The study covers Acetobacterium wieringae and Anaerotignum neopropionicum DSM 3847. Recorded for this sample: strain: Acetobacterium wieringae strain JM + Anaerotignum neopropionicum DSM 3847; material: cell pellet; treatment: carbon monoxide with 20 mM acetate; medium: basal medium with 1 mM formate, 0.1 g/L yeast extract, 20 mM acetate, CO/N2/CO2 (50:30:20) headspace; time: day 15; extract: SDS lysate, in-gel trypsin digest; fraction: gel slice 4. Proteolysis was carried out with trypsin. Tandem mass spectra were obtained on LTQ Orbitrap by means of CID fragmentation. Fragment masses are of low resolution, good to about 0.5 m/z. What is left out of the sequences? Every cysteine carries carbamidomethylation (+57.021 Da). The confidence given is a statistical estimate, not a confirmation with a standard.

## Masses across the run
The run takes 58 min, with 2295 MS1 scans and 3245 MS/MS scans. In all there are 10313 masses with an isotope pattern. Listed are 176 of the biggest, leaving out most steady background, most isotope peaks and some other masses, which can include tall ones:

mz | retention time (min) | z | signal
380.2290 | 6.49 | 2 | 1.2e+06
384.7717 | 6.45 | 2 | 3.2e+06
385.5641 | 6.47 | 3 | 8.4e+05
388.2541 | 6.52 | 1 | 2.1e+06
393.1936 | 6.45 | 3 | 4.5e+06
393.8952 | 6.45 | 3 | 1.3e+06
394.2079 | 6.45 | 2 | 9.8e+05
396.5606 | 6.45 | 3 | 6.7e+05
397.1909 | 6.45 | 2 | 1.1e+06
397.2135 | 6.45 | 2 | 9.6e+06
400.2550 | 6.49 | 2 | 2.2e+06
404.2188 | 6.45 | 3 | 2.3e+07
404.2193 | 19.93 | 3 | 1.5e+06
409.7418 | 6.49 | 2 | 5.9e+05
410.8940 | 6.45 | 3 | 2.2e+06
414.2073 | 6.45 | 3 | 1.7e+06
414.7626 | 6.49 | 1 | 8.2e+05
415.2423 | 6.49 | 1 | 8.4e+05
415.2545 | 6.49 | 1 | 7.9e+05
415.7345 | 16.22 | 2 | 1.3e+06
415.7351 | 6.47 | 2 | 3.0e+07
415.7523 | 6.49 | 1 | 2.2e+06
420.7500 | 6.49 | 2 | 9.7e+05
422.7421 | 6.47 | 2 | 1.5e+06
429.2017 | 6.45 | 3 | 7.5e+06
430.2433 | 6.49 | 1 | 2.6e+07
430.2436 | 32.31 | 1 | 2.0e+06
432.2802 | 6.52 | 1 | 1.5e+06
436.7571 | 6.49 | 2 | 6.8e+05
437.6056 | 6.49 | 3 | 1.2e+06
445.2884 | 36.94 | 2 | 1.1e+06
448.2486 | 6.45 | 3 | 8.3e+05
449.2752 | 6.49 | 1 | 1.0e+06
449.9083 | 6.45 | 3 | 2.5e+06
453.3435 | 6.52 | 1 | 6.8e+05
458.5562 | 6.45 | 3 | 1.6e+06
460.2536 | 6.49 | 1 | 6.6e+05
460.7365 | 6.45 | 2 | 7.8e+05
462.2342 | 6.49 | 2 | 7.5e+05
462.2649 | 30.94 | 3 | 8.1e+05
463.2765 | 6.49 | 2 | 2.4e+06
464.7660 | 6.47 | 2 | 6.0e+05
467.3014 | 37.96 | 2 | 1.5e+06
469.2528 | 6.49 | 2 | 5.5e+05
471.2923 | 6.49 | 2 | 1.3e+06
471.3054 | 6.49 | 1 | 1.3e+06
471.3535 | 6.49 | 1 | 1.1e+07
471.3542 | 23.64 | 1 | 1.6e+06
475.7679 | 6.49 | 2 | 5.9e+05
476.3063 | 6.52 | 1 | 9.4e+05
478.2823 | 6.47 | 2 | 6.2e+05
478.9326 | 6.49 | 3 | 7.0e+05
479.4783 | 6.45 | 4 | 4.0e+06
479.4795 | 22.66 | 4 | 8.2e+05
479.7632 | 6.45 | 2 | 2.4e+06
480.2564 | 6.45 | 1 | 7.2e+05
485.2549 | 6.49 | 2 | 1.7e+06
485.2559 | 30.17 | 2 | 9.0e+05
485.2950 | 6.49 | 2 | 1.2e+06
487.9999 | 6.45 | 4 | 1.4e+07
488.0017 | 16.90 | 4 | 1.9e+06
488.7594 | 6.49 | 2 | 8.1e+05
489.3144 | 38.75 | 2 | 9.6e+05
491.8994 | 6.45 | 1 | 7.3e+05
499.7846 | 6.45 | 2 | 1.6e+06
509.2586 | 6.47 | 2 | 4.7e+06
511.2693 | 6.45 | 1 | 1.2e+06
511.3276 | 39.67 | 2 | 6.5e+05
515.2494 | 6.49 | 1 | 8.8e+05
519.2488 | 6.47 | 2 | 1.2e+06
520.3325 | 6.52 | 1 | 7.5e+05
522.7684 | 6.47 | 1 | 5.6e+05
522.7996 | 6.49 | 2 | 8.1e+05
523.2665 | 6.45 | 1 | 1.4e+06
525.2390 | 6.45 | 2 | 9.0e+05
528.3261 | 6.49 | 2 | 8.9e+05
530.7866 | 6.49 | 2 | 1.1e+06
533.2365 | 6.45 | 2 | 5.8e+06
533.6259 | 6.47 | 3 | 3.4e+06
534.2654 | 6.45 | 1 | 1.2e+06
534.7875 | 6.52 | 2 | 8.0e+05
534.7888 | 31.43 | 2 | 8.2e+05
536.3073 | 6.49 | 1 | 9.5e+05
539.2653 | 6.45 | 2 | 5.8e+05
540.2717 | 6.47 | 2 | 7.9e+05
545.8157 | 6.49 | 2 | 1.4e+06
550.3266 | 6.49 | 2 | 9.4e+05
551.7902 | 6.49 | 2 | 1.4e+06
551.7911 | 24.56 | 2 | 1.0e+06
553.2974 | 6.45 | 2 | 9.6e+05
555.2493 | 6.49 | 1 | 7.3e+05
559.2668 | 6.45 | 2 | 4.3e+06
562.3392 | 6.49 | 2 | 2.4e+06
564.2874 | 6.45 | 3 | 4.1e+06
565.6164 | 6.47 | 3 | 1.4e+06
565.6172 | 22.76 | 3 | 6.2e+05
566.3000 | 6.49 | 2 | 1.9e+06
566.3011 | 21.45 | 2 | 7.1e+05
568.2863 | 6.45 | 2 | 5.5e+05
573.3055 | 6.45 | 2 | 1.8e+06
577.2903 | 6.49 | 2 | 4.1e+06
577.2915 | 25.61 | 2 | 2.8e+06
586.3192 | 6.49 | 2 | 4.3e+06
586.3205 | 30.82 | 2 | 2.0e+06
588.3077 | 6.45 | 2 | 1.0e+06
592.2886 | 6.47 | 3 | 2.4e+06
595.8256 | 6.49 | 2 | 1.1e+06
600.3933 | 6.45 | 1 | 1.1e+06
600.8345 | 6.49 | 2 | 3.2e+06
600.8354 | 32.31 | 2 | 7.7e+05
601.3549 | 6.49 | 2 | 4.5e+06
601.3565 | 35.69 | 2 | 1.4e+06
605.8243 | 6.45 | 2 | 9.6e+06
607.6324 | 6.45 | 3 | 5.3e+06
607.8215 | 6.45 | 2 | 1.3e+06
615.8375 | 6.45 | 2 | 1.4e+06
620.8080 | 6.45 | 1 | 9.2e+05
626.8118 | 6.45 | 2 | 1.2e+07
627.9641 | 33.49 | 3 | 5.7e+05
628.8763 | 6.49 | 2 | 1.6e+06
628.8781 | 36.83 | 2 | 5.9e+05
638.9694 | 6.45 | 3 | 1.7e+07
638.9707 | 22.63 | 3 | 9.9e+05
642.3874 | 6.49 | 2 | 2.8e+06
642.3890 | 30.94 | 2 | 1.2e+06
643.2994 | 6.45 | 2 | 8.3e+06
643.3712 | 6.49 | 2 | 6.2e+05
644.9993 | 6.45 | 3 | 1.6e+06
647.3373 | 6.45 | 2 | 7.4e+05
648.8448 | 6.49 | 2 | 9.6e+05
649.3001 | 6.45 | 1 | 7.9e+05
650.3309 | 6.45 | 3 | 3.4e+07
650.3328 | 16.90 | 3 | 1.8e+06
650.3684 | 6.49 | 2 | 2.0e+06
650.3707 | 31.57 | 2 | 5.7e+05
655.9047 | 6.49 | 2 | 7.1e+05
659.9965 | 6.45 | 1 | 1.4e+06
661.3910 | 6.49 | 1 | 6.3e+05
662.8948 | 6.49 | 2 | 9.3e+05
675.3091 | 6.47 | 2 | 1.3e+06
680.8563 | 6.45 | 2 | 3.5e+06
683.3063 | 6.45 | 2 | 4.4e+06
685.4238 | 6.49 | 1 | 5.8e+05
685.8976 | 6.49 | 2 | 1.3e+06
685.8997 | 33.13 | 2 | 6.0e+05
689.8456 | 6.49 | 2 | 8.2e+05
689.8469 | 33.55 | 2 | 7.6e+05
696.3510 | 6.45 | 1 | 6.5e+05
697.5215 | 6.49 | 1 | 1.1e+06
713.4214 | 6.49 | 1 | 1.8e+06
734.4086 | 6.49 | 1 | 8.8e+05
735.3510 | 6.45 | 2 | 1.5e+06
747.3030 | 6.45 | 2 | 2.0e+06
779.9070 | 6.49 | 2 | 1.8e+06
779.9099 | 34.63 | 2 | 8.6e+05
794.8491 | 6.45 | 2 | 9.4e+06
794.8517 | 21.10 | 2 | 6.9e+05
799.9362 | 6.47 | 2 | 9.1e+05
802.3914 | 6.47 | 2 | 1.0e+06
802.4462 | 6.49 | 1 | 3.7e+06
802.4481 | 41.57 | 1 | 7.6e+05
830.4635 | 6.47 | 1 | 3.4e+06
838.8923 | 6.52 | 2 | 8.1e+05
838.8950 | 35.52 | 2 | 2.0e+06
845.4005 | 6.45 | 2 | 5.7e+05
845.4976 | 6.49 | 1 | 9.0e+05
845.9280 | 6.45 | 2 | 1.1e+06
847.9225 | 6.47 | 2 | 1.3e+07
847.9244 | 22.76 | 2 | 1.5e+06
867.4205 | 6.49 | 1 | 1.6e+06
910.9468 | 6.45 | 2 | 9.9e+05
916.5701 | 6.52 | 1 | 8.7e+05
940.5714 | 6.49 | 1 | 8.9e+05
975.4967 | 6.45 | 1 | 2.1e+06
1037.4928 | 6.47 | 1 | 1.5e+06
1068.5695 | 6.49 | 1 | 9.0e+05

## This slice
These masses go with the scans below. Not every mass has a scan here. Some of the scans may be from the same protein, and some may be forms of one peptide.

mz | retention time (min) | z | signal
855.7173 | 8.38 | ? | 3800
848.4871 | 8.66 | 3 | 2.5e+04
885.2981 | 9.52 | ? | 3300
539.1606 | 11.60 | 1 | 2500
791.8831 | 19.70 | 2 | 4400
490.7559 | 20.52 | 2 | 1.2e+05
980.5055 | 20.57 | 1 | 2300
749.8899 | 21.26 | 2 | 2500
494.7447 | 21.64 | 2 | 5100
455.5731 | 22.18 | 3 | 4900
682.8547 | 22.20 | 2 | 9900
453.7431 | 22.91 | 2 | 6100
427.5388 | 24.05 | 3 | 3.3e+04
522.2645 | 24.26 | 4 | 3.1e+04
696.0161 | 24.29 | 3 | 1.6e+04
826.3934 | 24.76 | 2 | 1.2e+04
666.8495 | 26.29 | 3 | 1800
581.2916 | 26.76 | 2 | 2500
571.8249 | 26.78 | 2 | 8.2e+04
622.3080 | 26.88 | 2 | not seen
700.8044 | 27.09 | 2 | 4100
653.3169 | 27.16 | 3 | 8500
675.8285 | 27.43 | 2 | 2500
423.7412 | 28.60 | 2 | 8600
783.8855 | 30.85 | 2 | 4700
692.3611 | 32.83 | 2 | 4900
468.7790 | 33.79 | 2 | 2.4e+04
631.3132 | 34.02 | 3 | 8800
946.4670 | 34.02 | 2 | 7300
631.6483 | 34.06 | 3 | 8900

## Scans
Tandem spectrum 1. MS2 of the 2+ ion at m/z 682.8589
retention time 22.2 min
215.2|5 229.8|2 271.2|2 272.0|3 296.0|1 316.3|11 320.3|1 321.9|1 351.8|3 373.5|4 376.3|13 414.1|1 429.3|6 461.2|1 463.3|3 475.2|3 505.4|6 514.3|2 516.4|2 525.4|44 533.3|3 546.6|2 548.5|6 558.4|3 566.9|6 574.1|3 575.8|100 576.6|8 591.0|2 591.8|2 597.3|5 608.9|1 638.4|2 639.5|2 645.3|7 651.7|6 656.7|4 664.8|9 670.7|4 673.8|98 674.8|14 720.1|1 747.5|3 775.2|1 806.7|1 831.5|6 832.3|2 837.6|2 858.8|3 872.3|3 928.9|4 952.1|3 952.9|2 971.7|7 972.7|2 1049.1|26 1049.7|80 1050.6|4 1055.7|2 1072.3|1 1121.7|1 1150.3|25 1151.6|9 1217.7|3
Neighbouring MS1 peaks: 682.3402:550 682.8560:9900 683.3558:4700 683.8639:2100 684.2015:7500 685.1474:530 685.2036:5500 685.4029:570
Putative peptide: TLTPDQYAVTQK [probable, 95%]
From: Peptide methionine sulfoxide reductase MsrB (msrB, A0ABY6HF03, Acetobacterium wieringae)
Peak labels:
ion	m/z
y3 +TQK	376.3
y4 +V	475.2
y7 +QYA	837.6
y9 +PD	1049.7
y9++	525.4
y10 +T	1150.3
y10++	575.8
b2 +TL	215.2
b3 +T	316.3
b9-H2O	971.7
precursor-H2O++	673.8
b9-H2O isotope	972.7
y9 isotope	1050.6

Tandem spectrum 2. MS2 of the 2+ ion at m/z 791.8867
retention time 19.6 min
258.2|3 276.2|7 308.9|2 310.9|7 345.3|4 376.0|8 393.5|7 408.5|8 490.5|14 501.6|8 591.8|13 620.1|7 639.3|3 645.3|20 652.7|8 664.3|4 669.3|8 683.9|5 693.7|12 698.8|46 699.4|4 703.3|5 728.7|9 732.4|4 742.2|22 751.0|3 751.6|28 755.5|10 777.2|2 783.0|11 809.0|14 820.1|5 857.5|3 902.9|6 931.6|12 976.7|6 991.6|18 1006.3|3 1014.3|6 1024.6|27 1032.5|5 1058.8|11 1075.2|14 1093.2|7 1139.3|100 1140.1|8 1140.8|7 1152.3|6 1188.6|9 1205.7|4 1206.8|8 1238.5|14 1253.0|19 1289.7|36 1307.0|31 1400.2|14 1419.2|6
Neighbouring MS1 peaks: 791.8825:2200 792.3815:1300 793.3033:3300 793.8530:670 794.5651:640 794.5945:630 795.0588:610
Putative peptide: SVASVDQSM(ox)ATLTEK [secure, 99%]
From: Lactoylglutathione lyase (gloA_1, A0A1F2PG34, Acetobacterium wieringae)
Peak labels:
ion	m/z
y2 +EK	276.2
y4 +LT	490.5
y9	1024.6
y10 +D	1139.3
y11 +V	1238.5
y11++	620.1
y13++ +AS	698.8
b4	345.3
b12	1206.8
y6-NH3	645.3
b7-H2O	669.3
b12-H2O	1188.6
b13-H2O	1289.7
precursor-H2O++	783.0

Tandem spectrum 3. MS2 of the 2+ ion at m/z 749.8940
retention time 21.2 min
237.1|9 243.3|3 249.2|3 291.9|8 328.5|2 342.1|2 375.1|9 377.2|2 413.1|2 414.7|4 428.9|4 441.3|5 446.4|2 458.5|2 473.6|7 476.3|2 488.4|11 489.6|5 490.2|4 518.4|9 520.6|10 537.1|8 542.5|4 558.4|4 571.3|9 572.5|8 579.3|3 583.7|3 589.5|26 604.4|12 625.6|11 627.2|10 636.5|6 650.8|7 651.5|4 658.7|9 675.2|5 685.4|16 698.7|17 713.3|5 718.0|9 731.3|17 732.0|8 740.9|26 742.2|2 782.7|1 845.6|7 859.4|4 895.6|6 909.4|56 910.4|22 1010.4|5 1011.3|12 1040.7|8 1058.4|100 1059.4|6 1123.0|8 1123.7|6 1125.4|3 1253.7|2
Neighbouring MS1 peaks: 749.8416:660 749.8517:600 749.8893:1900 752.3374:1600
Putative peptide: IEVVPAGSAAPGSTDK [probable, 90%]
From: Ig domain-containing protein (FXB42_06645, A0A5D0WQN7, Acetobacterium wieringae)
Peak labels:
ion	m/z
y6	604.4
y7 +A	675.2
y12	1058.4
y13++ +V	579.3
b2 +IE	243.3
b3 +V	342.1
b4 +V	441.3
b10	895.6
y5-NH3	490.2
precursor-H2O++	740.9
y12 isotope	1059.4

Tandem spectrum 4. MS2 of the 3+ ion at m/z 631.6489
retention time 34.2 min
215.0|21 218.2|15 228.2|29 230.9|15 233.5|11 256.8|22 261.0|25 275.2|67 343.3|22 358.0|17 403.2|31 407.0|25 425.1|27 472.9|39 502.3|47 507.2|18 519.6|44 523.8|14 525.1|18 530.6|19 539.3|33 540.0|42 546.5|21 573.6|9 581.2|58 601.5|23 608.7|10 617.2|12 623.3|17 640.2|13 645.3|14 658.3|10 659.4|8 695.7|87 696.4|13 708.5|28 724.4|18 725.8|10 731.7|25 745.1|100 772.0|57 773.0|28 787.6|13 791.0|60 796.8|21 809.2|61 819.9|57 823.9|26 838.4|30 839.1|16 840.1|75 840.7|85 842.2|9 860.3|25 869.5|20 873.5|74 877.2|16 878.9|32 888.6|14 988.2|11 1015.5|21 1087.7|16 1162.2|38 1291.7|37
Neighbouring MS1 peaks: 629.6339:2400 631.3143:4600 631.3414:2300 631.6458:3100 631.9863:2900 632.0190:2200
Putative peptide: TLEEGQEVEFEVVQGAK at M+1 [secure, 99%]
From: Cold shock protein CspA (cspA_1, A0A136WFE2, Anaerotignum neopropionicum)
Peak labels:
ion	m/z
y2 +AK	218.2
y3 +G	275.2
y4 +Q	403.2
y5 +V	502.3
y6 +V	601.5
b2 +TL	215.0
b6	658.3
b9 +EVE	1015.5
b11 +FE	1291.7
b12++ +V	695.7
b13++ +V	745.1
b14++ +Q	809.2
b15++ +G	838.4
b16++ +A	873.5

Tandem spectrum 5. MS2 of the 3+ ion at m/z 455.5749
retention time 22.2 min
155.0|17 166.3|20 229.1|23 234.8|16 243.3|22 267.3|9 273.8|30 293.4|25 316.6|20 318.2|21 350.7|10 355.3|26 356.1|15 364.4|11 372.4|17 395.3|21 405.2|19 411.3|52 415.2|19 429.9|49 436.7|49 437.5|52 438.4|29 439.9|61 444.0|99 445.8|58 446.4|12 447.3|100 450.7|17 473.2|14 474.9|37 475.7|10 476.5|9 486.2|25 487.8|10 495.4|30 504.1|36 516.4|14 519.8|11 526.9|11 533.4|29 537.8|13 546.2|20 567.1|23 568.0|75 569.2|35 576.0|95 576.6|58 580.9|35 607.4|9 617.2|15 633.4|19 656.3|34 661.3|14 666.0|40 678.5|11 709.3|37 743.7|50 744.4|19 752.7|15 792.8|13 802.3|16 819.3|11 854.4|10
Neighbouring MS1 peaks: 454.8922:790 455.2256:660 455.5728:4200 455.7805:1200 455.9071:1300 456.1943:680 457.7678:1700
Putative peptide: TLTPDQYAVTQK [favoured, 65%]
From: Peptide methionine sulfoxide reductase MsrB (msrB, A0ABY6HF03, Acetobacterium wieringae), if the peptide is right
Peak labels:
ion	m/z
y5	546.2
y5++	273.8
y6 +Y	709.3
y6++	355.3
y10++	576.0
b6	656.3
b7 +Y	819.3
b8++ +A	445.8
b9++ +V	495.4
b8-H2O++	436.7

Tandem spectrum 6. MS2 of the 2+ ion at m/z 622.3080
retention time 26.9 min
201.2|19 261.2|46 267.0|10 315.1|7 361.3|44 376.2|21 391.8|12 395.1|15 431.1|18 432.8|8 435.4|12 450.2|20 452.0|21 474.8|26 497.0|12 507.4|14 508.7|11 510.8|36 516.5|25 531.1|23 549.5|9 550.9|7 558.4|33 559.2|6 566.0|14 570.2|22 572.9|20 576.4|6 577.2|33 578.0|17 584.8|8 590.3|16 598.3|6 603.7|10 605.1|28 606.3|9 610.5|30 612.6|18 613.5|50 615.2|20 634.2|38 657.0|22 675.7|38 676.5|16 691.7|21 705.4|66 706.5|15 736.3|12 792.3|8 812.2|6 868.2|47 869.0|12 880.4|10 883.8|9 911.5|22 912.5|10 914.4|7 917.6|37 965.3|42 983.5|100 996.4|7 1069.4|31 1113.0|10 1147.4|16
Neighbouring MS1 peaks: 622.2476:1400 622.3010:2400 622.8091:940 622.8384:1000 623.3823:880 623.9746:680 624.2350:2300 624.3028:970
Putative peptide: IFDYATTAEGR [probable, 90%]
From: N5-carboxyaminoimidazole ribonucleotide mutase (purE, A0A5D0WIV5, Acetobacterium wieringae)
Peak labels:
ion	m/z
y3 +EGR	361.3
y6 +TTA	634.2
y7 +A	705.4
y8 +Y	868.2
y9 +D	983.5
y10++ +F	566.0
b2 +IF	261.2
b3 +D	376.2
b5 +YA	610.5
b7 +TT	812.2
b10 +AEG	1069.4
precursor-H2O++	613.5
y7 isotope	706.5

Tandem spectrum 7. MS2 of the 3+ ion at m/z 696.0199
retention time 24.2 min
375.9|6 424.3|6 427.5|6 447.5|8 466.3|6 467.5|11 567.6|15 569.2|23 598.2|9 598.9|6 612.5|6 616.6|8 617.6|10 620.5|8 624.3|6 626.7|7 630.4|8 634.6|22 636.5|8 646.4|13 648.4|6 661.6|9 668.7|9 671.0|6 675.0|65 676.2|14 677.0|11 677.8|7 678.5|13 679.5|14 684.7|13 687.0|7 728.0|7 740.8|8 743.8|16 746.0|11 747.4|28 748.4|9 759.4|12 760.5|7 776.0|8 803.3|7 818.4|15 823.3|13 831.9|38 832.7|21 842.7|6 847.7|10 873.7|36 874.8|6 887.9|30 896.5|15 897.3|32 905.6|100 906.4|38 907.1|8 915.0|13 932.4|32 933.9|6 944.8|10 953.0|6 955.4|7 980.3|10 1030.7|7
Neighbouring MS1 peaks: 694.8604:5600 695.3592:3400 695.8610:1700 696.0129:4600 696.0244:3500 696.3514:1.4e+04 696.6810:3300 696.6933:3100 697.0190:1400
Putative peptide: YIM(ox)TADKDSLNALEETKK [secure, 99%]
From: Peptidoglycan DD-metalloendopeptidase family protein (FXB42_08485, A0A5D0WNI5, Acetobacterium wieringae)
Peak labels:
ion	m/z
y6	747.4
y7 +A	818.4
y8 +N	932.4
y11++ +DSL	624.3
y13++ +DK	746.0
y15++ +TA	831.9
y16++ +M(ox)	905.6
b3 +YIM(ox)	424.3
y5 or b11++	634.6
y6 isotope	748.4

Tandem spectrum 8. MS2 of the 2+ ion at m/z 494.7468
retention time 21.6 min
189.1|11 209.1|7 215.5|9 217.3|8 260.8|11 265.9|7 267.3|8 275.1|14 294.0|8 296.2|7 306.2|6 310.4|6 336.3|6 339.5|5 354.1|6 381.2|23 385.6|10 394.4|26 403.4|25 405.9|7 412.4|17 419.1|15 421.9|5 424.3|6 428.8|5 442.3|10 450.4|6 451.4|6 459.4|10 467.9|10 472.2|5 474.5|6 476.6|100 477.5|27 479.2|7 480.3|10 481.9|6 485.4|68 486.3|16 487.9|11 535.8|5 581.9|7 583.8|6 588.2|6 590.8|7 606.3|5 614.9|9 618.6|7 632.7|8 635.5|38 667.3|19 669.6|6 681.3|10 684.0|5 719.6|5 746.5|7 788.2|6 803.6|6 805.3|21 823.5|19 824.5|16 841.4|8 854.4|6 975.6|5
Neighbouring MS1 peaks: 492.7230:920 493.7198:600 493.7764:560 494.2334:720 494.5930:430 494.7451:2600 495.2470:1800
Putative peptide: GQAHIQSTF [secure, 99%]
From: Small ribosomal subunit protein uS11 (rpsK, A0A136WDB6, Anaerotignum neopropionicum)
Peak labels:
ion	m/z
y2 +TF	267.3
y3 +S	354.1
y7	803.6
b4	394.4
b6 +IQ	635.5
b8 +ST	823.5
b8++	412.4
y3-H2O	336.3
precursor-H2O++	485.4

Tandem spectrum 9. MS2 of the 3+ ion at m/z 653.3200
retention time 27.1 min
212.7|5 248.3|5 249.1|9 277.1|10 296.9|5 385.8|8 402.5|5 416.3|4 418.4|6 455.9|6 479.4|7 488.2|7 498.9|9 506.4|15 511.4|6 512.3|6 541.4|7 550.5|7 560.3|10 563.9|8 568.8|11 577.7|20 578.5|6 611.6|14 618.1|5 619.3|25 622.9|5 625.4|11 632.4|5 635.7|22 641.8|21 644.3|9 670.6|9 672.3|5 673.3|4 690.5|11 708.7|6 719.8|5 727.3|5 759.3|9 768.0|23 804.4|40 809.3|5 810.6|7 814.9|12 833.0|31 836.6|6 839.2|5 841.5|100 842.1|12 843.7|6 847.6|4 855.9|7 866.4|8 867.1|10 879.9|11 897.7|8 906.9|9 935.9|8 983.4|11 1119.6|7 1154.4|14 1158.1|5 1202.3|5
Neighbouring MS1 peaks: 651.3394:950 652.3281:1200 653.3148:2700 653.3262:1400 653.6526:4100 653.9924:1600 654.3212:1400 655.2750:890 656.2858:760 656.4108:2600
Compared with scan 7, this peptide measures about 128.10 Da lighter. Moved by the same mass, divided by the ion's charge: scan 7's y6 to 619.3 (y5 here), y7 to 690.5 (y6 here), y8 to 804.4 (y7 here), y11++ to 560.3 (y10++ here), y15++ to 768.0 (y14++ here).
Putative peptide: YIM(ox)TADKDSLNALEETK [secure, 99%]
From: Peptidoglycan DD-metalloendopeptidase family protein (FXB42_08485, A0A5D0WNI5, Acetobacterium wieringae)
Peak labels:
ion	m/z
y2 +TK	248.3
y5 +LEE	619.3
y6 +A	690.5
y7 +N	804.4
y10 +DSL	1119.6
y10++	560.3
y14++	768.0
y15++ +M(ox)	841.5
b2 +YI	277.1
b7	839.2
b10 +DSL	1154.4
b10++	577.7
b12++ +NA	670.6
b15++ +LEE	855.9
b16++ +T	906.9
y4-H2O	488.2
y6-H2O	672.3
b10-H2O++	568.8
a2	249.1
y4 or y14-H2O+++	506.4

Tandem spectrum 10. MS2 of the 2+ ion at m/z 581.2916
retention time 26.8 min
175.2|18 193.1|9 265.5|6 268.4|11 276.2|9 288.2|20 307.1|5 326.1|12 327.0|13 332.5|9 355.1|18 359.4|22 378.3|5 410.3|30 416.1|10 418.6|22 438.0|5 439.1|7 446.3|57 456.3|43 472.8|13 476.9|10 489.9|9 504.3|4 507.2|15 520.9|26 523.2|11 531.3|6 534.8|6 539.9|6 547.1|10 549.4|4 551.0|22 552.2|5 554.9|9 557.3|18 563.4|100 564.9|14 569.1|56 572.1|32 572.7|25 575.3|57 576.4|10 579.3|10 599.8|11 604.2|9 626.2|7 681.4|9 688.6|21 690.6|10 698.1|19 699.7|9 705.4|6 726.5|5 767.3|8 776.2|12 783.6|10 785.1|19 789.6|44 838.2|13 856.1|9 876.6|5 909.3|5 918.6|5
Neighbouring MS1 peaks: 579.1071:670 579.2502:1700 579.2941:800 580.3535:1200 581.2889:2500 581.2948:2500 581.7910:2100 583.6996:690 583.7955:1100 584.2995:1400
Putative peptide: ENETLESALR [secure, 99%]
From: Small ribosomal subunit protein bS21 (rpsU, A0A1F2PGM7, Acetobacterium wieringae)
Peak labels:
ion	m/z
y1 +R	175.2
y2 +L	288.2
y3 +A	359.4
y4 +S	446.3
y5 +E	575.3
y6 +L	688.6
y7 +T	789.6
y8 +E	918.6
b3-H2O	355.1
b4-H2O	456.3
precursor-H2O++	572.1
y5 isotope	576.4

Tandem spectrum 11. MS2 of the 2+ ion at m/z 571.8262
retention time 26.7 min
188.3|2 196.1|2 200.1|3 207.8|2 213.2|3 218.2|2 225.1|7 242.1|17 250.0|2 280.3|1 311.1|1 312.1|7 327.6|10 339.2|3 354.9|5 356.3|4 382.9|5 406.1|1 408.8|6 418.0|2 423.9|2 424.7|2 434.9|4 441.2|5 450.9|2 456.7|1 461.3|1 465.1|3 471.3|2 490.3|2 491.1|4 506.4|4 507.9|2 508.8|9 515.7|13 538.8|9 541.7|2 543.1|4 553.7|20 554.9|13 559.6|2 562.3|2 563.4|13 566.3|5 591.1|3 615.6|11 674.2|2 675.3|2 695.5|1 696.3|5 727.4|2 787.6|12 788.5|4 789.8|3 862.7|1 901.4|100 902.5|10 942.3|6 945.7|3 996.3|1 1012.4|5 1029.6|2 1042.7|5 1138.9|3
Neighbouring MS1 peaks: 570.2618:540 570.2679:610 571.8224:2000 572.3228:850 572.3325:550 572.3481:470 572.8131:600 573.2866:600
Putative peptide: IQLNDEVIAK [secure, 99%]
From: N5-carboxyaminoimidazole ribonucleotide mutase (purE, A0A5D0WIV5, Acetobacterium wieringae)
Peak labels:
ion	m/z
y2 +AK	218.2
y8	901.4
y9 +Q	1029.6
y9++	515.7
b2 +IQ	242.1
y2-H2O	200.1
b2-NH3	225.1
b5-H2O	566.3
b6-NH3	696.3
a4	441.2
y8 isotope	902.5

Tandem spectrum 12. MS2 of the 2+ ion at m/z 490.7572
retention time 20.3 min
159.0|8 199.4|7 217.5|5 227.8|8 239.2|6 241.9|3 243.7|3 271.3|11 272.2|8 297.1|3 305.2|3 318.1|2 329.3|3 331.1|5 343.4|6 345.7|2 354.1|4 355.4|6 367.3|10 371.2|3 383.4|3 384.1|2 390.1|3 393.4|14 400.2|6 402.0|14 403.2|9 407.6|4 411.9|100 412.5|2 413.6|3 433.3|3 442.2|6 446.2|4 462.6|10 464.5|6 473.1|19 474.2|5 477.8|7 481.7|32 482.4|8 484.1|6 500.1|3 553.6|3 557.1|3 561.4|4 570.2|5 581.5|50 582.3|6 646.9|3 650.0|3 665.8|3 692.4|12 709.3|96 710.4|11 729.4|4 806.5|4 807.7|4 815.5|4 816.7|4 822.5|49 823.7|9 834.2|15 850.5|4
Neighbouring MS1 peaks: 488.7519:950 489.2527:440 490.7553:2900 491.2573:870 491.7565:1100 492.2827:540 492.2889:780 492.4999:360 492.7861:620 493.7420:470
Putative peptide: SAIQVDGYK [secure, 99%]
From: Cold shock protein CspA (cspA_1, A0A136WFE2, Anaerotignum neopropionicum)
Peak labels:
ion	m/z
y3 +GYK	367.3
y5 +VD	581.5
y6 +Q	709.3
y7 +I	822.5
y7++	411.9
b2 +SA	159.0
b4 +IQ	400.2
y6-NH3	692.4
precursor-H2O++	481.7
y5 isotope	582.3
y6 isotope	710.4

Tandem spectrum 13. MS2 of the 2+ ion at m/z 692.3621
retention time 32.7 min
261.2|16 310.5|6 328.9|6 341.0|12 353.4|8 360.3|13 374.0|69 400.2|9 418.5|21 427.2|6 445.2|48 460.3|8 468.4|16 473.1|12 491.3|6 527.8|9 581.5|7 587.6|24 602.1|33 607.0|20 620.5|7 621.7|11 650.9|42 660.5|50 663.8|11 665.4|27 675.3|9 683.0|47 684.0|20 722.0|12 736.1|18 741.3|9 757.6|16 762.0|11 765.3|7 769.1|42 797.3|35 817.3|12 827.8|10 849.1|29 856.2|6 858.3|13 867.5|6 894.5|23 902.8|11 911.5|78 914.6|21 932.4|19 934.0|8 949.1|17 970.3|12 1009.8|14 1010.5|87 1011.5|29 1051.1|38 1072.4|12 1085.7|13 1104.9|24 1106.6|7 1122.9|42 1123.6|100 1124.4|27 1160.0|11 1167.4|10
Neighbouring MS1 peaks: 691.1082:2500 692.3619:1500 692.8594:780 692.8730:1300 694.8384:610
Putative peptide: M(ox)ILVNTDYITGK [secure, 98%]
From: UPF0145 protein CLNEO_12360 (CLNEO_12360, A0A136WFI2, Anaerotignum neopropionicum)
Peak labels:
ion	m/z
y4	418.5
y5 +Y	581.5
y7 +TD	797.3
y8 +N	911.5
y9 +V	1010.5
y10 +L	1123.6
b2 +M(ox)I	261.2
b3 +L	374.0
b4 +V	473.1
y4-H2O	400.2
y8-NH3	894.5
y10-NH3	1106.6
precursor-H2O++	683.0
y9 isotope	1011.5
y10 isotope	1124.4

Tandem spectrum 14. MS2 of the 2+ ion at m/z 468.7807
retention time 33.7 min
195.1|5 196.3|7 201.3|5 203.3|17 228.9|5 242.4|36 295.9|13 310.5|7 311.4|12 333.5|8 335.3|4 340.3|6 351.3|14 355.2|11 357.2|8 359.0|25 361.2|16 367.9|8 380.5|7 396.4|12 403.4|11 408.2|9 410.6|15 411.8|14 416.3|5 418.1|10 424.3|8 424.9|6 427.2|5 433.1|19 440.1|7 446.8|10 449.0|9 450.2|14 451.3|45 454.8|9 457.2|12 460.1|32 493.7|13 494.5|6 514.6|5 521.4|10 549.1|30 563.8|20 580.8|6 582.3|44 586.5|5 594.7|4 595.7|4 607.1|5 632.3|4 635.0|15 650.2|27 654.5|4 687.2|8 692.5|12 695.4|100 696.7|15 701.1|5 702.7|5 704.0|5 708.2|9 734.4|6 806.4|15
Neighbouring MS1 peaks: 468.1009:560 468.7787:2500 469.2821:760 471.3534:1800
Putative peptide: IQLIEHLA [favoured, 80%]
From: Lactoylglutathione lyase (gloA_1, A0A1F2PG34, Acetobacterium wieringae), if the peptide is right
Peak labels:
ion	m/z
y2 +LA	203.3
y3 +H	340.3
y5 +IE	582.3
y6 +L	695.4
b2 +IQ	242.4
b3 +L	355.2
b6 +IEH	734.4
b4-NH3 or y4-H2O	451.3
precursor-H2O++	460.1

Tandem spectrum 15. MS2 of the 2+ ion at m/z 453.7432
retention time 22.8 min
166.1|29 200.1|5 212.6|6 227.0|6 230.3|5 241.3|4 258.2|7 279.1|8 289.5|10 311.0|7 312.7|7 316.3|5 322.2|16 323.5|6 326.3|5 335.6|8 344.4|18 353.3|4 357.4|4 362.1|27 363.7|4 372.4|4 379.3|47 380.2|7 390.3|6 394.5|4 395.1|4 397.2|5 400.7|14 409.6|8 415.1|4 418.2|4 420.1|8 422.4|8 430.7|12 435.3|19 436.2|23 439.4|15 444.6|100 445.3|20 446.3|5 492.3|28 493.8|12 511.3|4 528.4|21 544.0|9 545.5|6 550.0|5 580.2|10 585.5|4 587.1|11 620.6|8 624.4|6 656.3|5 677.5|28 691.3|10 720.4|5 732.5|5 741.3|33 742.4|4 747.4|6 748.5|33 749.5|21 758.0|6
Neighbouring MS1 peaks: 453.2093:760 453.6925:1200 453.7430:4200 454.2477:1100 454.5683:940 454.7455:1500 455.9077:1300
Putative peptide: ASAGQLGFR [secure, 99%]
From: Small ribosomal subunit protein uS11 (rpsK, A0A136WDB6, Anaerotignum neopropionicum)
Peak labels:
ion	m/z
y2 +FR	322.2
y3 +G	379.3
y4 +L	492.3
y5 +Q	620.6
y6 +G	677.5
y7 +A	748.5
b3 +ASA	230.3
b5 +GQ	415.1
b6 +L	528.4
b7 +G	585.5
b8 +F	732.5
b5-H2O	397.2
b6-NH3	511.3
precursor-H2O++	444.6
y3 isotope	380.2

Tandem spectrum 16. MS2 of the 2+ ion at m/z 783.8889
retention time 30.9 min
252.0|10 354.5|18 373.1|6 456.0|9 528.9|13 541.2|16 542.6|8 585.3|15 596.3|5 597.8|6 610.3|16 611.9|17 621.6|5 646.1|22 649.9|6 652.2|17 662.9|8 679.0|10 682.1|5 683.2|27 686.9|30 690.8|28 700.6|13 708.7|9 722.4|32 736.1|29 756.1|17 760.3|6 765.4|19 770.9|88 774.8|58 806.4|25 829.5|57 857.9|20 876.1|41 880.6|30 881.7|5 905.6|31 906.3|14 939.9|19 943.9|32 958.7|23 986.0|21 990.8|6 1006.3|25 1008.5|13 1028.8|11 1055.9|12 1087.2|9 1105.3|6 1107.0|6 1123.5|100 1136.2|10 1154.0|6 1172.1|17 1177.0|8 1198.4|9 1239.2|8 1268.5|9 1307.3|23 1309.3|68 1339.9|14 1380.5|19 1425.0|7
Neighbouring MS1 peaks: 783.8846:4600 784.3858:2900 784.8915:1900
Relative to scan 2, the neutral mass is about 16.00 Da lighter. Shifted by that mass, divided by the ion's charge: scan 2's y9 to 1008.5, y10 to 1123.5, y11++ to 611.9, y13++ to 690.8.
Putative peptide: SVASVDQSMATLTEK [secure, 99%]
From: Lactoylglutathione lyase (gloA_1, A0A1F2PG34, Acetobacterium wieringae)
Peak labels:
ion	m/z
y8	880.6
y9 +Q	1008.5
y10 +D	1123.5
y11++ +V	611.9
y12 +S	1309.3
y13 +A	1380.5
y13++	690.8
b9	905.6
b6-H2O	541.2
precursor-H2O++	774.8
y8 isotope	881.7

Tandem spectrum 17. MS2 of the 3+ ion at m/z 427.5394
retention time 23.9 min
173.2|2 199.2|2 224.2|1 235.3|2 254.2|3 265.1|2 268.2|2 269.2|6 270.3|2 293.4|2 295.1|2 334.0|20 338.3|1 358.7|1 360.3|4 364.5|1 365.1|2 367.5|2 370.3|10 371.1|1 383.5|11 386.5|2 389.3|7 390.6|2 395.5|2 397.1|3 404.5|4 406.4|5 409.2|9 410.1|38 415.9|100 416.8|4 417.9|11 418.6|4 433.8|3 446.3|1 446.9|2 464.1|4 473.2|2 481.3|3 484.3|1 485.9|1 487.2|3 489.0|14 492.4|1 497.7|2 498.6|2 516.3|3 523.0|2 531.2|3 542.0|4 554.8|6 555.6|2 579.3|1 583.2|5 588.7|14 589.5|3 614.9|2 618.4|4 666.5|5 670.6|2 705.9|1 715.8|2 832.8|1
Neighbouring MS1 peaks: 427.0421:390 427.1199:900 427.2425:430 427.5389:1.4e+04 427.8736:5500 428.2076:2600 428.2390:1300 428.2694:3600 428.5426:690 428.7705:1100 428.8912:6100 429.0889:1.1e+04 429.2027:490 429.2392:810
Putative peptide: DGLYIADADAEK [uncertain, 40%]
From: a variant or close relative of Methyl-accepting chemotaxis protein (FXB42_02505, A0A5D0WWE0, Acetobacterium wieringae), if the peptide is right
Peak labels:
ion	m/z
y7++	360.3
y10++ +LYI	554.8
b8++	410.1

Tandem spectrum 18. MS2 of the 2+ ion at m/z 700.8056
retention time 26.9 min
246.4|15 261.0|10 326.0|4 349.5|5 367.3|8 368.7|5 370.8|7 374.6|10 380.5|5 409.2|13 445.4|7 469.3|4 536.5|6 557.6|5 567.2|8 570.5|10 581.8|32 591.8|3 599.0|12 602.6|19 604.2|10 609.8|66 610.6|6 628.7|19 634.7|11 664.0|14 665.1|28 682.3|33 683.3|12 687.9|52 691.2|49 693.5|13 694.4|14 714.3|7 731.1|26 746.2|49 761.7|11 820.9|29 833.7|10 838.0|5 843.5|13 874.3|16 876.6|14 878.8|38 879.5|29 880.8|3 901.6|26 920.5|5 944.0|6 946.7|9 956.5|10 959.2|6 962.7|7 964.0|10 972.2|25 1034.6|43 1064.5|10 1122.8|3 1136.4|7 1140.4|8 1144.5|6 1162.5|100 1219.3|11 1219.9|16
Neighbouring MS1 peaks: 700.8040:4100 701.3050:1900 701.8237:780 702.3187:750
Putative peptide: FIPAEEM(ox)EAQGY [secure, 99%]
From: Peptide methionine sulfoxide reductase MsrB (msrB, A0ABY6HF03, Acetobacterium wieringae)
Peak labels:
ion	m/z
y3 +QGY	367.3
y5 +EA	567.2
y6 +M(ox)	714.3
y7 +E	843.5
y10 +PAE	1140.4
b9	1034.6
b10 +Q	1162.5
b10-H2O	1144.5

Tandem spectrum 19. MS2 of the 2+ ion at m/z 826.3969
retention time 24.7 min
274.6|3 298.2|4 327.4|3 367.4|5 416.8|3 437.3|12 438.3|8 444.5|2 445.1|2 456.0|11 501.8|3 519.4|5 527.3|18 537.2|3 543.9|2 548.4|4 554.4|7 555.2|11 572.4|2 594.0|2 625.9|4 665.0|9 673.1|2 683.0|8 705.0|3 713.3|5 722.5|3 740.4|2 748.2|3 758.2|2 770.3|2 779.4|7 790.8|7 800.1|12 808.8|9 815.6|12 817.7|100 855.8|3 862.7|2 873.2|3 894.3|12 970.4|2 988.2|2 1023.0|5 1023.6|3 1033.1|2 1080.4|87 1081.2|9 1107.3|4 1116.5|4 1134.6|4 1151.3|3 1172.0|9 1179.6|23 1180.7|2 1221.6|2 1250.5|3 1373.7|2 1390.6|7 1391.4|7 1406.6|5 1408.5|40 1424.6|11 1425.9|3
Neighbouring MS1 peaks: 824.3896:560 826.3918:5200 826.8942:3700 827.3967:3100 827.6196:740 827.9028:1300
Putative peptide: QVSSAVGEDDYSGLPK [secure, 99%]
From: Peptide deformylase (def_1, A0A136WGK8, Anaerotignum neopropionicum)
Peak labels:
ion	m/z
y7	779.4
y8 +D	894.3
y10 +GE	1080.4
y11 +V	1179.6
y12 +A	1250.5
y14 +SS	1424.6
b8	758.2
b9 +D	873.2
b11 +DY	1151.3
b14 +SGL	1408.5
y14-H2O	1406.6
b3-NH3	298.2
b5-NH3	456.0
b6-H2O	554.4
b6-NH3	555.2
b8-H2O	740.4
b10-H2O	970.4
b14-H2O	1390.6
a5	445.1
precursor-H2O++	817.7
y11 isotope	1180.7

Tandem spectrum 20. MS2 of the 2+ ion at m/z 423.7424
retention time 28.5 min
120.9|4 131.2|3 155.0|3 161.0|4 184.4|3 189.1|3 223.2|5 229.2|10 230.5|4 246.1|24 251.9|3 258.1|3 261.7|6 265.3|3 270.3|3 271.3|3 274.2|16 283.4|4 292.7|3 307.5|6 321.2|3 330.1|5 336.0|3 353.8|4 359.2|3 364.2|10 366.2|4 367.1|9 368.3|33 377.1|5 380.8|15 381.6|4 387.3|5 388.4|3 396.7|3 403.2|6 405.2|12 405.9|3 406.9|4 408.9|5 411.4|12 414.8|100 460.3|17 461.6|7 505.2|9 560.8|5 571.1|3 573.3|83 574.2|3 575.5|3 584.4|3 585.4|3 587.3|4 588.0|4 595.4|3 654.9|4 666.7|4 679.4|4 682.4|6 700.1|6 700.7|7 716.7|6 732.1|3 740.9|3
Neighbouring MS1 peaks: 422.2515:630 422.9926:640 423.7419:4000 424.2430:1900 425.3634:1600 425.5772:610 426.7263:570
Putative peptide: unassigned

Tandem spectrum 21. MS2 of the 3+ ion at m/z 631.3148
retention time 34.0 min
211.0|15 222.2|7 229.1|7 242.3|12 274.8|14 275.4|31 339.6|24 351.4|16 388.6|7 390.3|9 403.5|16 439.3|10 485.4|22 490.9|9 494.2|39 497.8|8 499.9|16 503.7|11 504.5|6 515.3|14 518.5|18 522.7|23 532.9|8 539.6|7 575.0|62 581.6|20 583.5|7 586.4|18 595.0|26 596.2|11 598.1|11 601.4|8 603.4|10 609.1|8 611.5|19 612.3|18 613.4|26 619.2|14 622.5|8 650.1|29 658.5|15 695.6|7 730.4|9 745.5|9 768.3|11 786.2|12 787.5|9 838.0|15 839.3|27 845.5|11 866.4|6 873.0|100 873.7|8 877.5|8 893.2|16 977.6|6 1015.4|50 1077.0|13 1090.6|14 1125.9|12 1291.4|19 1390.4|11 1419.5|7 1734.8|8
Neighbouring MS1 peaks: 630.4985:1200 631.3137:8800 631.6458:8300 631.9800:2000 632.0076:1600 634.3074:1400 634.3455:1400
Putative peptide: TLEEGQEVEFEVVQGAK [secure, 99%]
From: Cold shock protein CspA (cspA_1, A0A136WFE2, Anaerotignum neopropionicum)
Peak labels:
ion	m/z
y3 +GAK	275.4
y4 +Q	403.5
y6 +VV	601.4
y7 +E	730.4
y8 +F	877.5
y8++	439.3
y9++ +E	503.7
b6	658.5
b7 +E	787.5
b9 +VE	1015.4
b13++	745.5
b15++ +QG	838.0
b16++ +A	873.0
y5-NH3	485.4
y6-H2O	583.5
y11-H2O++	609.1

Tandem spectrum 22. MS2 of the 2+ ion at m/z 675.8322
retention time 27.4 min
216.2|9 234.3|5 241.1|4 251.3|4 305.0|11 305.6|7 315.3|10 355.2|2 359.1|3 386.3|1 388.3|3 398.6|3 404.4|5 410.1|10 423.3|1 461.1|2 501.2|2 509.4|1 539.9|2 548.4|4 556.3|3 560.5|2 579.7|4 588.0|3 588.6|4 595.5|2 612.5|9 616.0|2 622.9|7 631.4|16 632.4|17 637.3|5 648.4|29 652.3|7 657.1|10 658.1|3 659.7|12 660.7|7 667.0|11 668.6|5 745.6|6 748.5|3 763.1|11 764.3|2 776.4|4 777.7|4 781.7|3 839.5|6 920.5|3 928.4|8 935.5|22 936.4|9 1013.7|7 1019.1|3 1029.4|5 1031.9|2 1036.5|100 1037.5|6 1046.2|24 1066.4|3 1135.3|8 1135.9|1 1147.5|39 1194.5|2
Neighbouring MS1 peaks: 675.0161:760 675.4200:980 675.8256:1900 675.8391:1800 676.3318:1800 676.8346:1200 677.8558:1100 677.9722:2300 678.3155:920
Putative peptide: TNVTGDDPFVTGK [secure, 98%]
From: Uncharacterized protein (ACWI_00170, A0A1F2PNM8, Acetobacterium wieringae)
Peak labels:
ion	m/z
y3 +TGK	305.0
y4 +V	404.4
y6 +PF	648.4
y9 +GDD	935.5
y10 +T	1036.5
y11 +V	1135.3
b2 +TN	216.2
b3 +V	315.3
b11	1147.5
y6-NH3	631.4
y7-H2O	745.6
b10-NH3	1029.4
a4	388.3
precursor-H2O++	667.0
y9 isotope	936.4
y10 isotope	1037.5

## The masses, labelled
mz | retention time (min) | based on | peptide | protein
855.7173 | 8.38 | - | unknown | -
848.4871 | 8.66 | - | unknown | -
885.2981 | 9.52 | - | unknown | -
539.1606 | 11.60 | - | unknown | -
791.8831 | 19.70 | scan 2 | SVASVDQSM(ox)ATLTEK | Lactoylglutathione lyase (A0A1F2PG34)
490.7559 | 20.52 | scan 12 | SAIQVDGYK | Cold shock protein CspA (A0A136WFE2)
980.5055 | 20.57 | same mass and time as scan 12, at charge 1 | SAIQVDGYK | Cold shock protein CspA (A0A136WFE2)
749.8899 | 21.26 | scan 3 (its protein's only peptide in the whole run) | IEVVPAGSAAPGSTDK | Ig domain-containing protein (A0A5D0WQN7) (rests on one peptide)
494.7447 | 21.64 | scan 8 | GQAHIQSTF | rpsK
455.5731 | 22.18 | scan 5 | TLTPDQYAVTQK (uncertain) | msrB, if the peptide is right
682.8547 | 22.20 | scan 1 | TLTPDQYAVTQK | msrB
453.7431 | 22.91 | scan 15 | ASAGQLGFR | rpsK
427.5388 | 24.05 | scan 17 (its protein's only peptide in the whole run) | DGLYIADADAEK (only a guess) | a variant or close relative of Methyl-accepting chemotaxis protein (A0A5D0WWE0), if the peptide is right (rests on one peptide)
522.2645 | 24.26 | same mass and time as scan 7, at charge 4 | YIM(ox)TADKDSLNALEETKK | Peptidoglycan DD-metalloendopeptidase family protein (A0A5D0WNI5)
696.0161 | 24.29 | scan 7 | YIM(ox)TADKDSLNALEETKK | Peptidoglycan DD-metalloendopeptidase family protein (A0A5D0WNI5)
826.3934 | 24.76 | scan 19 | QVSSAVGEDDYSGLPK | Peptide deformylase (A0A136WGK8)
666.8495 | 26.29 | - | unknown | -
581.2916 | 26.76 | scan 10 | ENETLESALR | rpsU
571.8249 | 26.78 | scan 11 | IQLNDEVIAK | purE
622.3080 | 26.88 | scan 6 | IFDYATTAEGR | purE
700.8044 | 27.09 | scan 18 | FIPAEEM(ox)EAQGY | msrB
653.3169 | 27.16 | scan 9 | YIM(ox)TADKDSLNALEETK | Peptidoglycan DD-metalloendopeptidase family protein (A0A5D0WNI5)
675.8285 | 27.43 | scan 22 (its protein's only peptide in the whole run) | TNVTGDDPFVTGK | Uncharacterized protein (A0A1F2PNM8) (rests on one peptide)
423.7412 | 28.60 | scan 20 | unknown | -
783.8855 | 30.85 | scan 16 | SVASVDQSMATLTEK | Lactoylglutathione lyase (A0A1F2PG34)
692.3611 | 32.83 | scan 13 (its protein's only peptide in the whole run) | M(ox)ILVNTDYITGK | UPF0145 protein CLNEO_12360 (A0A136WFI2) (rests on one peptide)
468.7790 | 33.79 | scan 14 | IQLIEHLA (uncertain) | Lactoylglutathione lyase (A0A1F2PG34), if the peptide is right
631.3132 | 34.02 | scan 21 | TLEEGQEVEFEVVQGAK | Cold shock protein CspA (A0A136WFE2)
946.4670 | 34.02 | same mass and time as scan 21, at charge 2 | TLEEGQEVEFEVVQGAK | Cold shock protein CspA (A0A136WFE2)
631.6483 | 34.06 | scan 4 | TLEEGQEVEFEVVQGAK at M+1 | Cold shock protein CspA (A0A136WFE2)

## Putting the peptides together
- Scans 1 and 18: 2 peptides of Peptide methionine sulfoxide reductase MsrB (msrB, A0ABY6HF03, Acetobacterium wieringae). These scans cover residues 14-25 and 128-139 of its 147 residues. Scan 5 may belong here too.
- Scans 4, 12 and 21: 2 peptides of Cold shock protein CspA (cspA_1, A0A136WFE2, Anaerotignum neopropionicum). These scans cover residues 31-56 of its 66 residues.
- Scans 6 and 11: 2 peptides of N5-carboxyaminoimidazole ribonucleotide mutase (purE, A0A5D0WIV5, Acetobacterium wieringae). These scans cover residues 47-57 and 147-156 of its 164 residues.
- Scans 7 and 9: 2 peptides of Peptidoglycan DD-metalloendopeptidase family protein (FXB42_08485, A0A5D0WNI5, Acetobacterium wieringae). These scans cover residues 147-164 of its 409 residues.
- Scans 8 and 15: 2 peptides of Small ribosomal subunit protein uS11 (rpsK, A0A136WDB6, Anaerotignum neopropionicum). These scans cover residues 22-30 and 48-56 of its 132 residues.